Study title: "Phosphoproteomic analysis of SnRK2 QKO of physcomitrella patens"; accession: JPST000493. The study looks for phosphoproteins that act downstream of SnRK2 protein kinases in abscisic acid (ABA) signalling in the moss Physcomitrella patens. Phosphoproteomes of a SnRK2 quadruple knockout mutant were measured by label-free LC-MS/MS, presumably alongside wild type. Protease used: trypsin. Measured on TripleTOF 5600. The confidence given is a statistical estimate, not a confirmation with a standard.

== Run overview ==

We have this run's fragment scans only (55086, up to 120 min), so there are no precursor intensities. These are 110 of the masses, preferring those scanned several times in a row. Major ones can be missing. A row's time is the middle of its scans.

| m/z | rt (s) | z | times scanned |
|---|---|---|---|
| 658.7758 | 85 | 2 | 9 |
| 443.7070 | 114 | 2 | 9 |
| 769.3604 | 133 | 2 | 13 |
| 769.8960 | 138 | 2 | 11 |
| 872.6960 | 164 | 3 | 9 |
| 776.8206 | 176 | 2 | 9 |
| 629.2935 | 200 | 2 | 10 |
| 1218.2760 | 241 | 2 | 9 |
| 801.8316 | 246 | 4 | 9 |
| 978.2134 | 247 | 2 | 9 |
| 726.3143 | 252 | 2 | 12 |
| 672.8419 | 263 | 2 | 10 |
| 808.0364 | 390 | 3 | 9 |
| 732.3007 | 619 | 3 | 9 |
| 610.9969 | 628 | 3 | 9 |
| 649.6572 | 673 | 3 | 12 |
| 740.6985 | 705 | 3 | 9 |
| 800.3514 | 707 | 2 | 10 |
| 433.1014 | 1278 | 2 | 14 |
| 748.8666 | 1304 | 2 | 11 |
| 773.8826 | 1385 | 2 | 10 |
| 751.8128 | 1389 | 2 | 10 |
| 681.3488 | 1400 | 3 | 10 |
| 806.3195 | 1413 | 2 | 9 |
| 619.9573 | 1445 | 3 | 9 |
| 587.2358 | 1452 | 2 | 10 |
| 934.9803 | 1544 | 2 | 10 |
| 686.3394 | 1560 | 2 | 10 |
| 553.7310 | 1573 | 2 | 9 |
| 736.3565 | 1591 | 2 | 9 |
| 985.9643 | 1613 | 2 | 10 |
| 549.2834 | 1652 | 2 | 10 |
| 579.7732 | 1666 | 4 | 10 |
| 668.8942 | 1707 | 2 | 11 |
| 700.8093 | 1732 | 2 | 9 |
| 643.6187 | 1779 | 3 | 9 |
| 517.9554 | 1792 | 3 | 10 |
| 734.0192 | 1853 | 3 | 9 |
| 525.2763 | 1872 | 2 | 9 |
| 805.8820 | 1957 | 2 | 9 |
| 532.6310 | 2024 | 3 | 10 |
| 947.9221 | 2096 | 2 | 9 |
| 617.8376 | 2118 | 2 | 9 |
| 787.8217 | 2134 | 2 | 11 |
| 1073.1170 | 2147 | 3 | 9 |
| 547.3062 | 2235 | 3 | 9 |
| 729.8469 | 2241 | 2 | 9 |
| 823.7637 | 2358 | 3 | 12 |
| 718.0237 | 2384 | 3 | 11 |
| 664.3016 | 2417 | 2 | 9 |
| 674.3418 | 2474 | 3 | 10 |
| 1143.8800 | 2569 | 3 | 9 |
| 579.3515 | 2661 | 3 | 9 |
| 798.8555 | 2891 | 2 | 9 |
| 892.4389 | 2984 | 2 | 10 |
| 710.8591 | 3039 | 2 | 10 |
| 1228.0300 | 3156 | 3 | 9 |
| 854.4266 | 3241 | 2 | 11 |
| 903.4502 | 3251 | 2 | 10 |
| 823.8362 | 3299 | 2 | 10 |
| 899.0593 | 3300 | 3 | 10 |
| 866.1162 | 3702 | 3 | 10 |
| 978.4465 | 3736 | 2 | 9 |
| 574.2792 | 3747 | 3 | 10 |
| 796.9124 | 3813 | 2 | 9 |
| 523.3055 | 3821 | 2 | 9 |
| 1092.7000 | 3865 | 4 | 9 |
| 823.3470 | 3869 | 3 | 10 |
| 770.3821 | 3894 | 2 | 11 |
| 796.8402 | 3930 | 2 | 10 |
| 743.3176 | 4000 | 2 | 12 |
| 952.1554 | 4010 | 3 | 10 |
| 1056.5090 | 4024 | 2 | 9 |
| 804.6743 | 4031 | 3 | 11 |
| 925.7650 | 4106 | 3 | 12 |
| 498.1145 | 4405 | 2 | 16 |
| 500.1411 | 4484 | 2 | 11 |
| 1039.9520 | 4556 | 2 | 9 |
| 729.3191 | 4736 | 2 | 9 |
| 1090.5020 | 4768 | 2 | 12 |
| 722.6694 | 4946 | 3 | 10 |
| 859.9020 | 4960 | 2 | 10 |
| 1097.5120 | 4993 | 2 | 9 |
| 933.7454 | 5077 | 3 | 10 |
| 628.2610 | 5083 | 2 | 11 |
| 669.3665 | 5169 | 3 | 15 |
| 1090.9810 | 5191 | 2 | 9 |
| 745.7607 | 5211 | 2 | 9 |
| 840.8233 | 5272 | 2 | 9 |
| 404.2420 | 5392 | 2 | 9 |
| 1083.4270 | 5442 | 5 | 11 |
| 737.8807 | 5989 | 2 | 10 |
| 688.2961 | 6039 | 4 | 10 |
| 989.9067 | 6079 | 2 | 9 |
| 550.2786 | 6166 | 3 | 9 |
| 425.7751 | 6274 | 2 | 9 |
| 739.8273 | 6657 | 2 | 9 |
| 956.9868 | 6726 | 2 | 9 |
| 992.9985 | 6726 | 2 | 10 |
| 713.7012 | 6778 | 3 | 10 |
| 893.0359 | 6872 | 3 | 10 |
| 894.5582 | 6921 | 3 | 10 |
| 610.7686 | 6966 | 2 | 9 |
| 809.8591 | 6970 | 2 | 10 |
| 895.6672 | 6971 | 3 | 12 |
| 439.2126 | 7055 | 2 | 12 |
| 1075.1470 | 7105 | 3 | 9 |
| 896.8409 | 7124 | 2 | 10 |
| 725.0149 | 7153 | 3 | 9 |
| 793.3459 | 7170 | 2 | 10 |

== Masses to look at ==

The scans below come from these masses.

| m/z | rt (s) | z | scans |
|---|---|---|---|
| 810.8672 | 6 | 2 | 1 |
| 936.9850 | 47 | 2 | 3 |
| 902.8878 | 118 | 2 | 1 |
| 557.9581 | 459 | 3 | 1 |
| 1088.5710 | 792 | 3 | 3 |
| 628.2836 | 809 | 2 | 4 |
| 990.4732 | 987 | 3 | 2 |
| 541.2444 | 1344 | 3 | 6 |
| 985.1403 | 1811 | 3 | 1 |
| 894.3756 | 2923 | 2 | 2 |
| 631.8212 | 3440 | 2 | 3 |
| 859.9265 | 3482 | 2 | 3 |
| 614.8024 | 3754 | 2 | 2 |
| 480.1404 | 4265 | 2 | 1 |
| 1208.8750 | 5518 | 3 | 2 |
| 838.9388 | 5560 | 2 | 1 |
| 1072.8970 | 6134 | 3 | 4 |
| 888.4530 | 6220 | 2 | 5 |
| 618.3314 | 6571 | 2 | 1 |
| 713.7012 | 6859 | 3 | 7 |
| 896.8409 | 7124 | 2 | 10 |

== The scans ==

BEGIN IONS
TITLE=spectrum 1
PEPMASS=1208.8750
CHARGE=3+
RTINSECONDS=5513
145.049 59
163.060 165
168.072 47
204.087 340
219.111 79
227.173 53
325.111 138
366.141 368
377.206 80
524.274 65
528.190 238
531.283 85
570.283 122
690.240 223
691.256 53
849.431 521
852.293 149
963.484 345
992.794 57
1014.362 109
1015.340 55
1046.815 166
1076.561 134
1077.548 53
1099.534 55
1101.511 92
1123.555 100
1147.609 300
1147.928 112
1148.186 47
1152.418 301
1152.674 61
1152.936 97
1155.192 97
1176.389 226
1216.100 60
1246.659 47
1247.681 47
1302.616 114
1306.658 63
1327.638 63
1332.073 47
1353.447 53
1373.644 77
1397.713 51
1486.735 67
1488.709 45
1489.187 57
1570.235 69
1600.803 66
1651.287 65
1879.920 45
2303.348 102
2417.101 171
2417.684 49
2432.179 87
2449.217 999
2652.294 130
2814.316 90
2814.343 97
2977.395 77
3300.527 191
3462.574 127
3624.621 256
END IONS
Marked peaks: y3 +ETK 377.206, y4 +F 524.274, y7 +PDL 849.431, y8 +N 963.484, y9 +L 1076.561, y10 +A 1147.609, y11 +V 1246.659, b6 570.283, b11 1099.534, b14 +ALN 1397.713, ox HexNAc 204.087, ox HexHexNAc 366.141, ox Hex2HexNAc 528.190, Y4+++ 992.794, Y5+++ 1046.815, Y0++ 1123.555, Y4++ 1488.709, Y1 2449.217, Y2 2652.294, Y3 2814.343, parent 3624.621
Best match: DGANLVN[Glycan:HexNAc2Hex6]TTNVALNPDLFETK (prob. 0.90)

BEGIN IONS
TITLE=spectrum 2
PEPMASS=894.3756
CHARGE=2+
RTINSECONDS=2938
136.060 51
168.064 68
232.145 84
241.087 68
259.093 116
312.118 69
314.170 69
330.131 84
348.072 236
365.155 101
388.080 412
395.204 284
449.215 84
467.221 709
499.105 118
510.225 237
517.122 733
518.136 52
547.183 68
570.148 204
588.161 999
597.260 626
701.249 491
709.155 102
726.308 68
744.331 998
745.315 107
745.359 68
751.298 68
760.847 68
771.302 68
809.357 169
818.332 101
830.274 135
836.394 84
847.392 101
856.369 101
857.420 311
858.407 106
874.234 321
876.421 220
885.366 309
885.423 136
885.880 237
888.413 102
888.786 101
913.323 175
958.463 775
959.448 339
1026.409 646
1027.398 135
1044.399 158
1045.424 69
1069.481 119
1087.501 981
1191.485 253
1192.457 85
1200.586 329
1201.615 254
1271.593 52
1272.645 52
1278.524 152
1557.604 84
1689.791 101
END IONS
Marked peaks: y3 +YGR 395.204, y4 +D 510.225, y5 +S 597.260, y6 +F 744.331, y7 +L 857.420, y8 +T 958.463, y9 +E 1087.501, y10 +L 1200.586, b3 +C[Pyro-carbamidomethyl]DE 388.080, b4 +E 517.122, b5 +A 588.161, b6 +L 701.249, b7 +E 830.274, b10 +TLF 1191.485, b11 +S 1278.524, y6-H2O 726.308, y9-H2O 1069.481, b4-H2O 499.105, b5-H2O 570.148, b8-H2O 913.323, b9-H2O 1026.409, parent-H2O++ 885.366, int. EE 259.093, int. EEA-H2O 312.118, int. EAL 314.170, int. EEA 330.131
Best match: C[Pyro-carbamidomethyl]DEEALETLFSDYGR (prob. 0.70) / another sequence or form (prob. 0.30)

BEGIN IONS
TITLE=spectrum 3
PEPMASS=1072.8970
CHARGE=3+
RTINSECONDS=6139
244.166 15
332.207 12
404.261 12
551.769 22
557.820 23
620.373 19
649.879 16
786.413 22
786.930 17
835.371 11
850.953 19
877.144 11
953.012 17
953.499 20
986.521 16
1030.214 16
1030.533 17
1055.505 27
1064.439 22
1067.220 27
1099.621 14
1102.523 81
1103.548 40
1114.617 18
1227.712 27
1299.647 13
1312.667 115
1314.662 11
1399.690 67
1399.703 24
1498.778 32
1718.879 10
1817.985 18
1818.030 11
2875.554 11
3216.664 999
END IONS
Marked peaks: y2 +PK 244.166, y7 835.371, y10 +PGI 1102.523, y10++ 551.769, y12 +PL 1312.667, y13 +S 1399.703, y14 +V 1498.778, b6 620.373, b11 1114.617, b11++ 557.820, b12 +I 1227.712, b13++ +A 649.879, b18 1817.985, b19++ +S 953.012, b17-H2O++ 850.953, b29-H3PO4 2875.554, parent-NH3+++ 1067.220, parent 3216.664
Best match: KPPPVTPPTQAIAADSFVSPLPGIHSISS[Phospho]PK (prob. 0.60) / KPPPVTPPTQAIAADSFVSPLPGIHS[Phospho]ISSPK (prob. 0.15) / KPPPVTPPTQAIAADSFVSPLPGIHSIS[Phospho]SPK (prob. 0.15)

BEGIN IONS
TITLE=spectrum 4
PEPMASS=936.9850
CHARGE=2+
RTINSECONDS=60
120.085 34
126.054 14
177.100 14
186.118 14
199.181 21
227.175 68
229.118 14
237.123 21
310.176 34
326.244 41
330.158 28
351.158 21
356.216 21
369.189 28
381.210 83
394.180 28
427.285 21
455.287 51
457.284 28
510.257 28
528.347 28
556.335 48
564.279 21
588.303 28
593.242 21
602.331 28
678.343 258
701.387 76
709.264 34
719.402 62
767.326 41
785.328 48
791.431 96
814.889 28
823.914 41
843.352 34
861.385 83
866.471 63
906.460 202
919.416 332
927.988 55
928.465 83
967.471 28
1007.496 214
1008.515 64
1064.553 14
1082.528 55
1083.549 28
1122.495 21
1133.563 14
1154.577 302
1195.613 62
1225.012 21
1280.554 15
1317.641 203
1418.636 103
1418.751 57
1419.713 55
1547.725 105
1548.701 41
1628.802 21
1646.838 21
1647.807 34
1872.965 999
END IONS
Marked peaks: y2 +YK 310.176, y3 +A 381.210, y4 +E 510.257, y6 +PA 678.343, y7 +L 791.431, y8 +D 906.460, y9 +T 1007.496, y10 +F 1154.577, y11 +Y 1317.641, y13 +ET 1547.725, y14++ +V 823.914, b2 +LL 227.175, b3 +V 326.244, b4 +E 455.287, b5 +T 556.335, b6 +Y 719.402, b7 +F 866.471, b9 +TD 1082.528, b10 +L 1195.613, y14-H2O 1628.802, y14-H2O++ 814.889, b6-H2O 701.387, a2 199.181, parent-H2O++ 927.988, parent-NH3++ 928.465, parent 1872.965, int. VE 229.118
Best match: LLVETYFTDLPAEAYK (prob. 0.99)

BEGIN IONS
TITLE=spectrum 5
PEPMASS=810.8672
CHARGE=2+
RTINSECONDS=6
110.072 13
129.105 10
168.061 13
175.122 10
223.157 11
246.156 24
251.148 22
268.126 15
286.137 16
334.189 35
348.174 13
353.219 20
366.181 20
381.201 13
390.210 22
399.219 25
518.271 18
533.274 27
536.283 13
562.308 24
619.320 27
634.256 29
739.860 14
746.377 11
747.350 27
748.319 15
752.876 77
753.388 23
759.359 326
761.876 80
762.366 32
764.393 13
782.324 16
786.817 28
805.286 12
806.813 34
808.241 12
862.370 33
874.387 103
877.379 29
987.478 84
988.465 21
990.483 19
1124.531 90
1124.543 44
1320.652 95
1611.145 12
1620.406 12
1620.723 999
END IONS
Marked peaks: y1 +R 175.122, y2 +A 246.156, y5 +TGE 533.274, y7 +PE 759.359, y8 +D 874.387, y9 +I 987.478, y10 +H 1124.531, y11++ +I 619.320, b5 634.256, b6 +I 747.350, b7 +D 862.370, y12-H3PO4 1320.652, b3-H3PO4 286.137, b4-H3PO4 399.219, b5-H3PO4 536.283, b7-H3PO4 764.393, b9-H3PO4 990.483, parent-H3PO4++ 761.876, parent 1620.723, Imm-H 110.072
Best match: TTT[Phospho]IHIDPETGEAR (prob. 0.55) / T[Phospho]TTIHIDPETGEAR (prob. 0.30) / TT[Phospho]TIHIDPETGEAR (prob. 0.15)

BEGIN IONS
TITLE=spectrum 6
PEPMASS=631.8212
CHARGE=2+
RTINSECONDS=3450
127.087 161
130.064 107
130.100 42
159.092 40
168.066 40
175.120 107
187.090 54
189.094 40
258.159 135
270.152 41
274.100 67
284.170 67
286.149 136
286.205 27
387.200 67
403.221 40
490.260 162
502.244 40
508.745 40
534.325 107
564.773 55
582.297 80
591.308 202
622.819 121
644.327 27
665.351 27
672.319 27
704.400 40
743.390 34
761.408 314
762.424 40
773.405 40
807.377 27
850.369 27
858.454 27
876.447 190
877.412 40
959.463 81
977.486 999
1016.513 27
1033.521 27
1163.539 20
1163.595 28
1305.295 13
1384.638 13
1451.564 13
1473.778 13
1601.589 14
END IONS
Marked peaks: y1 +R 175.120, y4 +SLD 490.260, y5 +T 591.308, y6 +L 704.400, y7 +G 761.408, y8 +D 876.447, y9 +T 977.486, y10++ +W 582.297, b3 +VWT 387.200, y7-H2O 743.390, y9-H2O 959.463, a2 258.159, parent-H2O++ 622.819, int. TDG 274.100, Imm-W 159.092
Best match: VWTDGLTSLDR (prob. 0.99)

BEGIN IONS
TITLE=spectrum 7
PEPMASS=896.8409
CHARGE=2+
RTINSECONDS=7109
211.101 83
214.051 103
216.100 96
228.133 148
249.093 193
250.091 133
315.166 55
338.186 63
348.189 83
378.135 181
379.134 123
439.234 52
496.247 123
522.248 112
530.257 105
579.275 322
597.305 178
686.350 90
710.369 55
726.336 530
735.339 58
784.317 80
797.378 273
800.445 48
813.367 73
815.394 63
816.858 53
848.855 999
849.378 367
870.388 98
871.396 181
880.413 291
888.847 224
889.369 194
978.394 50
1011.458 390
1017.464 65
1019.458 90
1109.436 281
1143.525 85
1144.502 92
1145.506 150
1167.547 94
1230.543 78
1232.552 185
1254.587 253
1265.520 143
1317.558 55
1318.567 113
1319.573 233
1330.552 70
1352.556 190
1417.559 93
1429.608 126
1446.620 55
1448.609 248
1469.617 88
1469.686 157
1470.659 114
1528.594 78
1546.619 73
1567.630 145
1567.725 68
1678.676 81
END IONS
Marked peaks: y4 348.189, y6 +SS 522.248, y7 +G 579.275, y8 +F 726.336, y9 +S 813.367, y10 +G 870.388, y11 +F 1017.464, b2 +TM[Oxidation] 249.093, b3 +E 378.135, y13-H3PO4 1143.525, y14-H3PO4 1230.543, y15-H3PO4 1317.558, y16-H3PO4 1446.620
Best match: TM[Oxidation]ESSGS[Phospho]FGSFGSSGGSK (prob. 0.70) / TM[Oxidation]ESS[Phospho]GSFGSFGSSGGSK (prob. 0.25) / TM[Oxidation]ES[Phospho]SGSFGSFGSSGGSK (prob. 0.05)

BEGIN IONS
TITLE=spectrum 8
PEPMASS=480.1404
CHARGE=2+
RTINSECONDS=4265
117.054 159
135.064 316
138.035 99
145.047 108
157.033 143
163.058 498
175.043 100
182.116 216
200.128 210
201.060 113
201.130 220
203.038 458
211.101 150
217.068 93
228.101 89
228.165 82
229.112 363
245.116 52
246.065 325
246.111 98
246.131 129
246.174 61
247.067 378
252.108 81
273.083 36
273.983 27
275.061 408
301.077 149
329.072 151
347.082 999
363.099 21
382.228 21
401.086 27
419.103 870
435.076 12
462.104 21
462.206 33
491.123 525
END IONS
Marked peaks: none
Best match: no reliable match

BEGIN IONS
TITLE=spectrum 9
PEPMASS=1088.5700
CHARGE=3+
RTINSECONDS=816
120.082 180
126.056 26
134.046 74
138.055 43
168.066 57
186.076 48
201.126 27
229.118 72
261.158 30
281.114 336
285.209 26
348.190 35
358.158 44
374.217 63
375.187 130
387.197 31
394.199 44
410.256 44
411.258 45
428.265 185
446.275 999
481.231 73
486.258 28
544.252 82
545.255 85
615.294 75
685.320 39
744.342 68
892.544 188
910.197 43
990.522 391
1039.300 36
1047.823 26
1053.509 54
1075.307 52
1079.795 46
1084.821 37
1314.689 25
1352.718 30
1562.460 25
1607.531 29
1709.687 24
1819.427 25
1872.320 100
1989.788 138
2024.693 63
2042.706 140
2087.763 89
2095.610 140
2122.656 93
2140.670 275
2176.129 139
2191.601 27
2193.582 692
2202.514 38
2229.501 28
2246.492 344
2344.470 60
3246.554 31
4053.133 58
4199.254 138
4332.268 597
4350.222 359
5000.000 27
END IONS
Marked peaks: none
Best match: no peptide assigned

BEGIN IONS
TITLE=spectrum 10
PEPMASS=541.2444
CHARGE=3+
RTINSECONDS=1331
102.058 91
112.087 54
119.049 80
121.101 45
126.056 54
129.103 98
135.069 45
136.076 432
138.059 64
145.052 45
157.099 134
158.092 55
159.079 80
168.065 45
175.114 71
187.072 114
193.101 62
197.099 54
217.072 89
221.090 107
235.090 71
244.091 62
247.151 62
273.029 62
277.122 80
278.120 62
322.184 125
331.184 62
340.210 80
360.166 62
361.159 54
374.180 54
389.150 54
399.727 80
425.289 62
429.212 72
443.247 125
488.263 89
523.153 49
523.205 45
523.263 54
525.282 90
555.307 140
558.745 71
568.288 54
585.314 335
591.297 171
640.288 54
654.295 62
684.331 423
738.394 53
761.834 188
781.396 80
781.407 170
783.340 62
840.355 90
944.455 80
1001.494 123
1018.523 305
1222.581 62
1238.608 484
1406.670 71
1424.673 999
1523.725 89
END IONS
Marked peaks: y2 +FR 322.184, y9++ 558.745, y10++ +Y 640.288, y13++ +GEG 761.834, b2 +VG 157.099, b8 783.340, y1-NH3 158.092, y4-H3PO4 488.263, y5-H3PO4 585.314, y7-H3PO4++ 399.727, y9-H3PO4 1018.523, y10-H3PO4++ 591.297, y11-H3PO4 1238.608, y12-H3PO4++ 684.331, y13-H3PO4 1424.673, a2 129.103, int. GE-CO 159.079, int. GE 187.072, Imm-R-NH3 112.087, Imm-Y 136.076
Best match: VGEGYGYGRPPS[Phospho]FR (prob. 0.99)

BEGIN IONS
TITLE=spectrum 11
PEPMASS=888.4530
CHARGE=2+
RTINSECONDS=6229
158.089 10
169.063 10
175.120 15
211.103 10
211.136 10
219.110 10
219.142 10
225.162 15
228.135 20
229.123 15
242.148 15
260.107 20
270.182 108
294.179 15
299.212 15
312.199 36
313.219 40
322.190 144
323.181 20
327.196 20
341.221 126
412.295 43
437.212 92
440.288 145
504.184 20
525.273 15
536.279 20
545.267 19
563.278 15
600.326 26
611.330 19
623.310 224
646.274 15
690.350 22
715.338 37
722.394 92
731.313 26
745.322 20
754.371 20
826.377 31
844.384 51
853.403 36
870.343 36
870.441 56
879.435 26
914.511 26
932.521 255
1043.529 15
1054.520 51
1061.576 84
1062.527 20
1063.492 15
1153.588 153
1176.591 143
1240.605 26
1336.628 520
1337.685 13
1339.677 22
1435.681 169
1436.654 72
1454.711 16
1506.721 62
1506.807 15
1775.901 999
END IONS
Marked peaks: y1 +R 175.120, y2 +F 322.190, y3 +D 437.212, y4 +V 536.279, y5 +S 623.310, y6 +V 722.394, y8 +PL 932.521, y9 +E 1061.576, y10 +D 1176.591, y11 +C[Carbamidomethyl] 1336.628, y12 +V 1435.681, y13 +A 1506.721, b3 +GVL 270.182, b4 +A 341.221, b5 +V 440.288, b6 +C[Carbamidomethyl] 600.326, b7 +D 715.338, b8 +E 844.384, b10 +PL 1054.520, b11 +V 1153.588, b12 +S 1240.605, b13 +V 1339.677, b14 +D 1454.711, y8-H2O 914.511, b8-H2O 826.377, parent-H2O++ 879.435, parent 1775.901, int. VC[Carbamidomethyl] 260.107
Best match: GVLAVC[Carbamidomethyl]DEPLVSVDFR (prob. 0.99)

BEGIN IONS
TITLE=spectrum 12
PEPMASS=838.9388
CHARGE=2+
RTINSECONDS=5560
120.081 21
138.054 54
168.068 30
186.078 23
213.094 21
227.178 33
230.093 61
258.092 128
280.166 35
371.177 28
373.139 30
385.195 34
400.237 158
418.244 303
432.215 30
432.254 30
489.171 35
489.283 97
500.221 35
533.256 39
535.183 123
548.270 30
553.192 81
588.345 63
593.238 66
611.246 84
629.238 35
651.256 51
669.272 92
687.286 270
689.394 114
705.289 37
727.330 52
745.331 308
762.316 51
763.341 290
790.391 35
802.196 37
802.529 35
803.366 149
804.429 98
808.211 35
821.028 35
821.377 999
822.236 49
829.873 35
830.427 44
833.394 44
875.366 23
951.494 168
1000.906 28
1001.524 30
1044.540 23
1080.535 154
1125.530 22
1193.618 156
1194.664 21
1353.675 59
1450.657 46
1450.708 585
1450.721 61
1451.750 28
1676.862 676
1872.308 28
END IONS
Marked peaks: y4 432.254, y5 +G 489.283, y6 +V 588.345, y7 +T 689.394, y8 +D 804.429, y9 +F 951.494, y10 +E 1080.535, y11 +I 1193.618, y13 +PC[Carbamidomethyl] 1450.708, b2 +LI 227.178, parent-NH3++ 830.427, int. IPC[Carbamidomethyl] 371.177, int. PC[Carbamidomethyl]IE 500.221, int. PC[Carbamidomethyl]IEFD 762.316, Imm-F 120.081
Best match: LIPC[Carbamidomethyl]IEFDTVGAVSR (prob. 0.99)

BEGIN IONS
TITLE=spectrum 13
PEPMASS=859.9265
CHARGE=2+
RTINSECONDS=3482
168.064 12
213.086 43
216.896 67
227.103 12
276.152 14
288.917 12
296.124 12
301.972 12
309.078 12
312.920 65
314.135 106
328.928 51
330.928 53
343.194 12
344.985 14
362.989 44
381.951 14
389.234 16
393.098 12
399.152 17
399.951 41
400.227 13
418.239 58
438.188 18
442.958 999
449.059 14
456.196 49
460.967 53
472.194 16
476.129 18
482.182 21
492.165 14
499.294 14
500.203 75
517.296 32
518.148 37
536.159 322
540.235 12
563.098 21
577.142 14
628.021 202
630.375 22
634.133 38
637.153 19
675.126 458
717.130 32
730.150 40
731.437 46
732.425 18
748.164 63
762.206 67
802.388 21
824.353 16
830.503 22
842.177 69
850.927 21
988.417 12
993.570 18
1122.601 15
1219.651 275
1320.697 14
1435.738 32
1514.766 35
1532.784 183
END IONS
Marked peaks: y2 +EK 276.152, y3 +I 389.234, y4 +Q 517.296, y5 +I 630.375, y6 +T 731.437, y7 +V 830.503, y8 +Y 993.570, y9 +E 1122.601, y10 +P 1219.651, y11 +T 1320.697, y12 +D 1435.738, y13 +P 1532.784, b4 399.152, b5 +T 500.203, b9 988.417, y4-H2O 499.294, y13-H2O 1514.766, b5-H2O 482.182, parent-H2O++ 850.927, int. PDT-H2O 296.124, int. PDT 314.135, int. TIQ 343.194
Best match: DAPDTPEYVTIQIEK (prob. 0.99)

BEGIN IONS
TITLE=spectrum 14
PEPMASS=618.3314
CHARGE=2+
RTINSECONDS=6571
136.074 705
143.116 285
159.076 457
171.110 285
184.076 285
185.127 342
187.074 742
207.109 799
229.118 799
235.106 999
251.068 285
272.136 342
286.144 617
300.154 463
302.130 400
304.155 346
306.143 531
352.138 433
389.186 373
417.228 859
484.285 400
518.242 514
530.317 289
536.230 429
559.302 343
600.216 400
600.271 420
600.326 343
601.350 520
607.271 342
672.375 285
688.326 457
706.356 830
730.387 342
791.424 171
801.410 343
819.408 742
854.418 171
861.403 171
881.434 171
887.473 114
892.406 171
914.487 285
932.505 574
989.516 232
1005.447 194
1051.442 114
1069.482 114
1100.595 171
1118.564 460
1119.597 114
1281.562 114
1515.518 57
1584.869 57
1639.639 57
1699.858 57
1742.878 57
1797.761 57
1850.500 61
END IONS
Marked peaks: y4 417.228, y5 +L 530.317, y6 +A 601.350, b2 +AY 235.106, b3 +A 306.143, b5 +ET 536.230, b8 +VAL 819.408, b9 +L 932.505, b10 +G 989.516, b11 +E 1118.564, y2-H2O 229.118, b7-H2O 688.326, b8-H2O 801.410, b9-H2O 914.487, a2 207.109, a8 791.424, int. VA-CO 143.116, int. VA 171.110, int. AL 185.127, int. LGE 300.154, int. AET 302.130, Imm-Y 136.074
Best match: AYAETVALLGEV (prob. 0.99)

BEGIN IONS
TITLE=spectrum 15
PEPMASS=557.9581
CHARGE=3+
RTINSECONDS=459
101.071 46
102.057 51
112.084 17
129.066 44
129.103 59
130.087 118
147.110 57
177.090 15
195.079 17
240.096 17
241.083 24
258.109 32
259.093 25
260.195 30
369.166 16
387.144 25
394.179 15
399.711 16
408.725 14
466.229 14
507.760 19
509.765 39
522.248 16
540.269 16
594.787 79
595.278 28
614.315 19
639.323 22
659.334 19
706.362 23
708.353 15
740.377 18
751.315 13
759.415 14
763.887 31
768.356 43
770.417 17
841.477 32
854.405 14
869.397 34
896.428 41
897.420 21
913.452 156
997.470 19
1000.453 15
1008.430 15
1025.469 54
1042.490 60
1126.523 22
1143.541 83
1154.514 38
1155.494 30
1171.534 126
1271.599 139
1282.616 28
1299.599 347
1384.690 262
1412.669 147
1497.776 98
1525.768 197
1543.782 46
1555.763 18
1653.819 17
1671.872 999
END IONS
Marked peaks: y1 +K 147.110, y2 +L 260.195, y6 759.415, y12 1543.782, b2 +GA 129.066, b3 +E 258.109, b4 +E 387.144, b7++ +VRR 399.711, b8 +D 913.452, b9 +E 1042.490, b10 +E 1171.534, b11 +Q 1299.599, b12 +L 1412.669, b13 +L 1525.768, y1-H2O 129.103, y1-NH3 130.087, y12-NH3++ 763.887, b3-H2O 240.096, b8-NH3 896.428, b9-NH3 1025.469, b10-NH3 1154.514, a2 101.071, a10 1143.541, a11 1271.599, parent 1671.872
Best match: GAEEVRRDEEQLLK (prob. 0.99)

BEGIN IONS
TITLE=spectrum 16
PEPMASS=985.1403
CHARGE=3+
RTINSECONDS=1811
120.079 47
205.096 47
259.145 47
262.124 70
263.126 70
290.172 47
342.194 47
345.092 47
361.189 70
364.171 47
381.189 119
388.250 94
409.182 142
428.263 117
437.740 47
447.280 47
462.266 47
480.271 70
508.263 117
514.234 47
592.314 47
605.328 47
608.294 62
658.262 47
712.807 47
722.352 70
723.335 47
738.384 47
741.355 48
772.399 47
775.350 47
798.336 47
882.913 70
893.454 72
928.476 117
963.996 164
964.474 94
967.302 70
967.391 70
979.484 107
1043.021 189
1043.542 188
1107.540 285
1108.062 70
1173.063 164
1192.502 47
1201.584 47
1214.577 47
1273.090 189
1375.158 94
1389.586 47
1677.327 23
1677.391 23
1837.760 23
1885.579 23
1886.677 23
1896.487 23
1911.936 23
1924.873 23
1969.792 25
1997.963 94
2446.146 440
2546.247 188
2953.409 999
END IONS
Marked peaks: y18++ 928.476, y19++ +A 963.996, y20 +A 1997.963, y21++ +S 1043.021, y22++ +E 1107.540, y23++ +M 1173.063, y24 +T 2446.146, y27++ +GFV 1375.158, b2 +GF 205.096, b3 +G 262.124, b4 +F 409.182, b5 +V 508.263, y24-H2O++ 1214.577, parent-NH3+++ 979.484, parent 2953.409, Imm-F 120.079
Best match: GFGFVTMESAAAANAAIENLDGAELDGRR (prob. 0.90)

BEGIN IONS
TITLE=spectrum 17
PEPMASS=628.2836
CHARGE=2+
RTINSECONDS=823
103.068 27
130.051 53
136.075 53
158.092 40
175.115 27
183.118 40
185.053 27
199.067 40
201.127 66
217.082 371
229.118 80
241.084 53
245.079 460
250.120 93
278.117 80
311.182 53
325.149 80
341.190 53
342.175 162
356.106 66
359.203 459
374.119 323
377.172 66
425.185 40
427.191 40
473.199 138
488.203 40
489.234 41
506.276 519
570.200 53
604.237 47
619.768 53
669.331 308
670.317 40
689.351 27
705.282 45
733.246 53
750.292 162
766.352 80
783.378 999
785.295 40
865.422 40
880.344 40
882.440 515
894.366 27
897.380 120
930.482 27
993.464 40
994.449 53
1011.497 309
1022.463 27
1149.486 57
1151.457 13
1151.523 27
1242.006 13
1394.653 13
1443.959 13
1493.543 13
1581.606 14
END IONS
Marked peaks: y1 +R 175.115, y3 +PS 359.203, y4 +F 506.276, y5 +Y 669.331, y6 +N 783.378, y7 +V 882.440, y8 +E 1011.497, b2 +DE 245.079, b3 +E 374.119, b6 +VNY 750.292, b7 +F 897.380, y1-NH3 158.092, y3-H2O 341.190, y3-NH3 342.175, y6-NH3 766.352, y7-NH3 865.422, y8-H2O 993.464, y8-NH3 994.449, b3-H2O 356.106, b5-NH3 570.200, b7-NH3 880.344, a2 217.082, parent-NH3++ 619.768, int. EV 229.118, Imm-Y 136.075
Best match: DEEVNYFPSR (prob. 0.99)

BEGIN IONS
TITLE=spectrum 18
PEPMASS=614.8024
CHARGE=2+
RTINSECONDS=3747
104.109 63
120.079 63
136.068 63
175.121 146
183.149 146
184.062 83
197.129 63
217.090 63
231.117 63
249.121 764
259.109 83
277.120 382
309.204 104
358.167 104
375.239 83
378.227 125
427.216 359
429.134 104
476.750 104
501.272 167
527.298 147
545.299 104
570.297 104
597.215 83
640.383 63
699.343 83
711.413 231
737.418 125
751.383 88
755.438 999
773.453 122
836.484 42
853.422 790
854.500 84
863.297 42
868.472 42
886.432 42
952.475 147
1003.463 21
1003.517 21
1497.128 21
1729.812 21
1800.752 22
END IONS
Marked peaks: y1 +R 175.121, y3 +LS 375.239, y7 853.422, y7++ 427.216, y8++ +V 476.750, b2 +EF 277.120, y5-H3PO4 545.299, y7-H3PO4 755.438, y7-H3PO4++ 378.227, y8-H3PO4 854.500, b2-H2O 259.109, a2 249.121, int. VP 197.129, Imm-F 120.079
Best match: EFVPLTS[Phospho]LSR (prob. 0.50) / EFVPLT[Phospho]SLSR (prob. 0.35) / another sequence or form (prob. 0.15)

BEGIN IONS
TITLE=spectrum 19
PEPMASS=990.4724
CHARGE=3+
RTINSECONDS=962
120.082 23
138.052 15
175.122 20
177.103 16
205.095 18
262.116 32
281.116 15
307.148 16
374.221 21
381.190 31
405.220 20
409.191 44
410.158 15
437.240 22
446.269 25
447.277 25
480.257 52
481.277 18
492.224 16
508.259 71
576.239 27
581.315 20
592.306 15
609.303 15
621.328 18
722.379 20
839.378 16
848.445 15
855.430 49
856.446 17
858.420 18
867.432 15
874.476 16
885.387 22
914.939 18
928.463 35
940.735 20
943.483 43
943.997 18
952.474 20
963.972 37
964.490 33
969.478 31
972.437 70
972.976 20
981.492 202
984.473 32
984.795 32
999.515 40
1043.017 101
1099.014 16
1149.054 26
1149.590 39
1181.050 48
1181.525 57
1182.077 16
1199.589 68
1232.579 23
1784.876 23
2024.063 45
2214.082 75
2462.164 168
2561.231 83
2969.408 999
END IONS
Relative to scan 16, this peptide measures about 16.00 Da heavier. Shared peaks include scan 16's b2, b3, b4, b5, y18++ and y21++. Moved by the same mass, divided by the ion's charge: that scan's y23++ to 1181.050, y24 to 2462.164.
Marked peaks: y1 +R 175.122, y17 1784.876, y18++ +A 928.463, y19++ +A 963.972, y20++ +A 999.515, y21++ +S 1043.017, y22 +E 2214.082, y23++ +M[Oxidation] 1181.050, y24 +T 2462.164, y25 +V 2561.231, b2 +GF 205.095, b3 +G 262.116, b4 +F 409.191, b5 +V 508.259, b6 +T 609.303, b8 +M[Oxidation]E 885.387, y8-H2O 855.430, y22-NH3++ 1099.014, y23-CH4SO++ 1149.054, a2 177.103, a4 381.190, parent-H2O+++ 984.473, parent-NH3+++ 984.795, parent 2969.408, Imm-F 120.082
Best match: GFGFVTM[Oxidation]ESAAAANAAIENLDGAELDGRR (prob. 0.90)

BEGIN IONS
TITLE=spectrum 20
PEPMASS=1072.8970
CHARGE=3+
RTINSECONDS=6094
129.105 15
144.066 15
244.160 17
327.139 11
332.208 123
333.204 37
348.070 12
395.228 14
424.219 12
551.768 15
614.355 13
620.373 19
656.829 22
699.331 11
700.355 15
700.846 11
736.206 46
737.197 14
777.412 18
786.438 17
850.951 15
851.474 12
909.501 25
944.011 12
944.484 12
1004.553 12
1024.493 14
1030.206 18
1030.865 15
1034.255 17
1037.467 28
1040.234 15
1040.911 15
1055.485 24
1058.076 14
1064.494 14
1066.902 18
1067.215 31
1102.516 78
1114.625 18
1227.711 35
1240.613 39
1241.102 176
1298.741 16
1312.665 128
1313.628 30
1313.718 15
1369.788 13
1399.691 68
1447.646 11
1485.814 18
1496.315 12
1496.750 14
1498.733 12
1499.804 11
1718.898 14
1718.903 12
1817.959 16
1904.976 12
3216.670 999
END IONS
Marked peaks: y10 1102.516, y10++ 551.768, y12 +PL 1312.665, y12++ 656.829, y13 +S 1399.691, y13++ 700.355, b6 620.373, b11 1114.625, b12 +I 1227.711, b12++ 614.355, b13 +A 1298.741, b14 +A 1369.788, b16++ +DS 786.438, b17 +F 1718.903, b18 +V 1817.959, b18++ 909.501, b19 +S 1904.976, b21++ +PL 1058.076, y10-H3PO4 1004.553, b16-H2O++ 777.412, b17-H2O++ 850.951, b19-H2O++ 944.011, b19-NH3++ 944.484, parent-H3PO4+++ 1040.234, parent-H2O+++ 1066.902, parent-NH3+++ 1067.215, parent 3216.670, int. PPVT 395.228, int. PPTQ 424.219
Best match: KPPPVTPPTQAIAADSFVSPLPGIHSISS[Phospho]PK (prob. 0.55) / KPPPVTPPTQAIAADSFVSPLPGIHS[Phospho]ISSPK (prob. 0.20) / KPPPVTPPTQAIAADSFVSPLPGIHSIS[Phospho]SPK (prob. 0.15)

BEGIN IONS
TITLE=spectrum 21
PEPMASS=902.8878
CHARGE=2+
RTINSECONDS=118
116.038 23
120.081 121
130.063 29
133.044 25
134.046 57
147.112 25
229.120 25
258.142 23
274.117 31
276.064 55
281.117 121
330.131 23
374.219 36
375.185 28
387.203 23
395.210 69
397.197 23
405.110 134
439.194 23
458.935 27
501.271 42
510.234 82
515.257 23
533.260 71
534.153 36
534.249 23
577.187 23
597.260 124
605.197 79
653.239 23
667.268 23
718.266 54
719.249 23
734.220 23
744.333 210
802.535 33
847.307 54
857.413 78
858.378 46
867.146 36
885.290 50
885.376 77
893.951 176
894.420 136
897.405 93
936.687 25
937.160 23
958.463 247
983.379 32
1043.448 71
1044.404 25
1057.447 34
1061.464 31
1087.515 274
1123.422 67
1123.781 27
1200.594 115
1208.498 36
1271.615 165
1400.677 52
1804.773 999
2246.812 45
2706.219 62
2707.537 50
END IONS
Marked peaks: y3 +YGR 395.210, y4 +D 510.234, y5 +S 597.260, y6 +F 744.333, y7 +L 857.413, y8 +T 958.463, y9 +E 1087.515, y10 +L 1200.594, y11 +A 1271.615, y12 +E 1400.677, b2 +C[Carbamidomethyl]D 276.064, b3 +E 405.110, b4 +E 534.153, b5 +A 605.197, b6 +L 718.266, b7 +E 847.307, b9 +TL 1061.464, b10 +F 1208.498, b9-H2O 1043.448, a1 133.044, parent 1804.773, int. EEA 330.131, Imm-F 120.081
Best match: C[Carbamidomethyl]DEEALETLFSDYGR (prob. 0.99)

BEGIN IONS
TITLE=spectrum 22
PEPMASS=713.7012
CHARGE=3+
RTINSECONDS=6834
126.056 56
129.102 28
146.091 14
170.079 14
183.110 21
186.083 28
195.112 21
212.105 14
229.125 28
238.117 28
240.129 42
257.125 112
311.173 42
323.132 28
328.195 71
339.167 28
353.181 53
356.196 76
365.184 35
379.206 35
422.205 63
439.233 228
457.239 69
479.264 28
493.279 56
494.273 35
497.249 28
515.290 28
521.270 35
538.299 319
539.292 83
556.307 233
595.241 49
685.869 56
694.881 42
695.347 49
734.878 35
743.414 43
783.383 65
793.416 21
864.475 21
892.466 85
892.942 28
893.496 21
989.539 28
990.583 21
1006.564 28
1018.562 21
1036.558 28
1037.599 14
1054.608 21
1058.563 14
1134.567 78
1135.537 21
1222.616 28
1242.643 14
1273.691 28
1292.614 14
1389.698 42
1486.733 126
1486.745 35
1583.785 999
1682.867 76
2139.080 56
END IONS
Marked peaks: y5 595.241, y11 1134.567, y13 +SA 1292.614, y14 +P 1389.698, y14++ 695.347, y15 +P 1486.733, y16 +P 1583.785, y17 +V 1682.867, y18++ +T 892.466, b3 +AGQ 257.125, b4 +V 356.196, b5 +T 457.239, b6 +V 556.307, y1-H2O 129.102, y15-H3PO4++ 694.881, y15-H2O++ 734.878, y16-H3PO4++ 743.414, y16-H2O++ 783.383, b4-NH3 339.167, b5-H2O 439.233, b6-H2O 538.299, b6-NH3 539.292, parent 2139.080, int. PP 195.112, int. APAA 311.173, int. PPSA 353.181, int. PPSAPA 521.270
Best match: AGQVTVPPPSAPAAATKPSS[Phospho]PK (prob. 0.50) / AGQVTVPPPSAPAAAT[Phospho]KPSSPK (prob. 0.20) / AGQVTVPPPSAPAAATKPS[Phospho]SPK (prob. 0.15) / another sequence or form (prob. 0.15)

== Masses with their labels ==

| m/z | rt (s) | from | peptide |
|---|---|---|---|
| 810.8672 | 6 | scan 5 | TTT[Phospho]IHIDPETGEAR (site uncertain) |
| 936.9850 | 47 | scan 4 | LLVETYFTDLPAEAYK |
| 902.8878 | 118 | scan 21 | C[Carbamidomethyl]DEEALETLFSDYGR |
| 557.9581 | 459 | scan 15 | GAEEVRRDEEQLLK |
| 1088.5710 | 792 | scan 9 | not assigned |
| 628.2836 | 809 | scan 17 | DEEVNYFPSR |
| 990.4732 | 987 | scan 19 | GFGFVTM[Oxidation]ESAAAANAAIENLDGAELDGRR |
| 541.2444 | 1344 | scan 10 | VGEGYGYGRPPS[Phospho]FR |
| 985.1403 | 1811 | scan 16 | GFGFVTMESAAAANAAIENLDGAELDGRR |
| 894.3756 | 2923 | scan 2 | C[Pyro-carbamidomethyl]DEEALETLFSDYGR (uncertain) |
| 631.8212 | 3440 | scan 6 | VWTDGLTSLDR |
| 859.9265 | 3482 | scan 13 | DAPDTPEYVTIQIEK |
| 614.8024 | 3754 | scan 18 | EFVPLTS[Phospho]LSR (site uncertain) |
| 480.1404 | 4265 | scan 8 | not assigned |
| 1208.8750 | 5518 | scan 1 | DGANLVN[Glycan:HexNAc2Hex6]TTNVALNPDLFETK |
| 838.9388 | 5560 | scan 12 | LIPC[Carbamidomethyl]IEFDTVGAVSR |
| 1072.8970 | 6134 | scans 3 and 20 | KPPPVTPPTQAIAADSFVSPLPGIHSISS[Phospho]PK (site uncertain) |
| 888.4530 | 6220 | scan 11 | GVLAVC[Carbamidomethyl]DEPLVSVDFR |
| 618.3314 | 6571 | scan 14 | AYAETVALLGEV |
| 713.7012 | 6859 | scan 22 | AGQVTVPPPSAPAAATKPSS[Phospho]PK (site uncertain) |
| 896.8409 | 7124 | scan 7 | TM[Oxidation]ESSGS[Phospho]FGSFGSSGGSK (site uncertain) |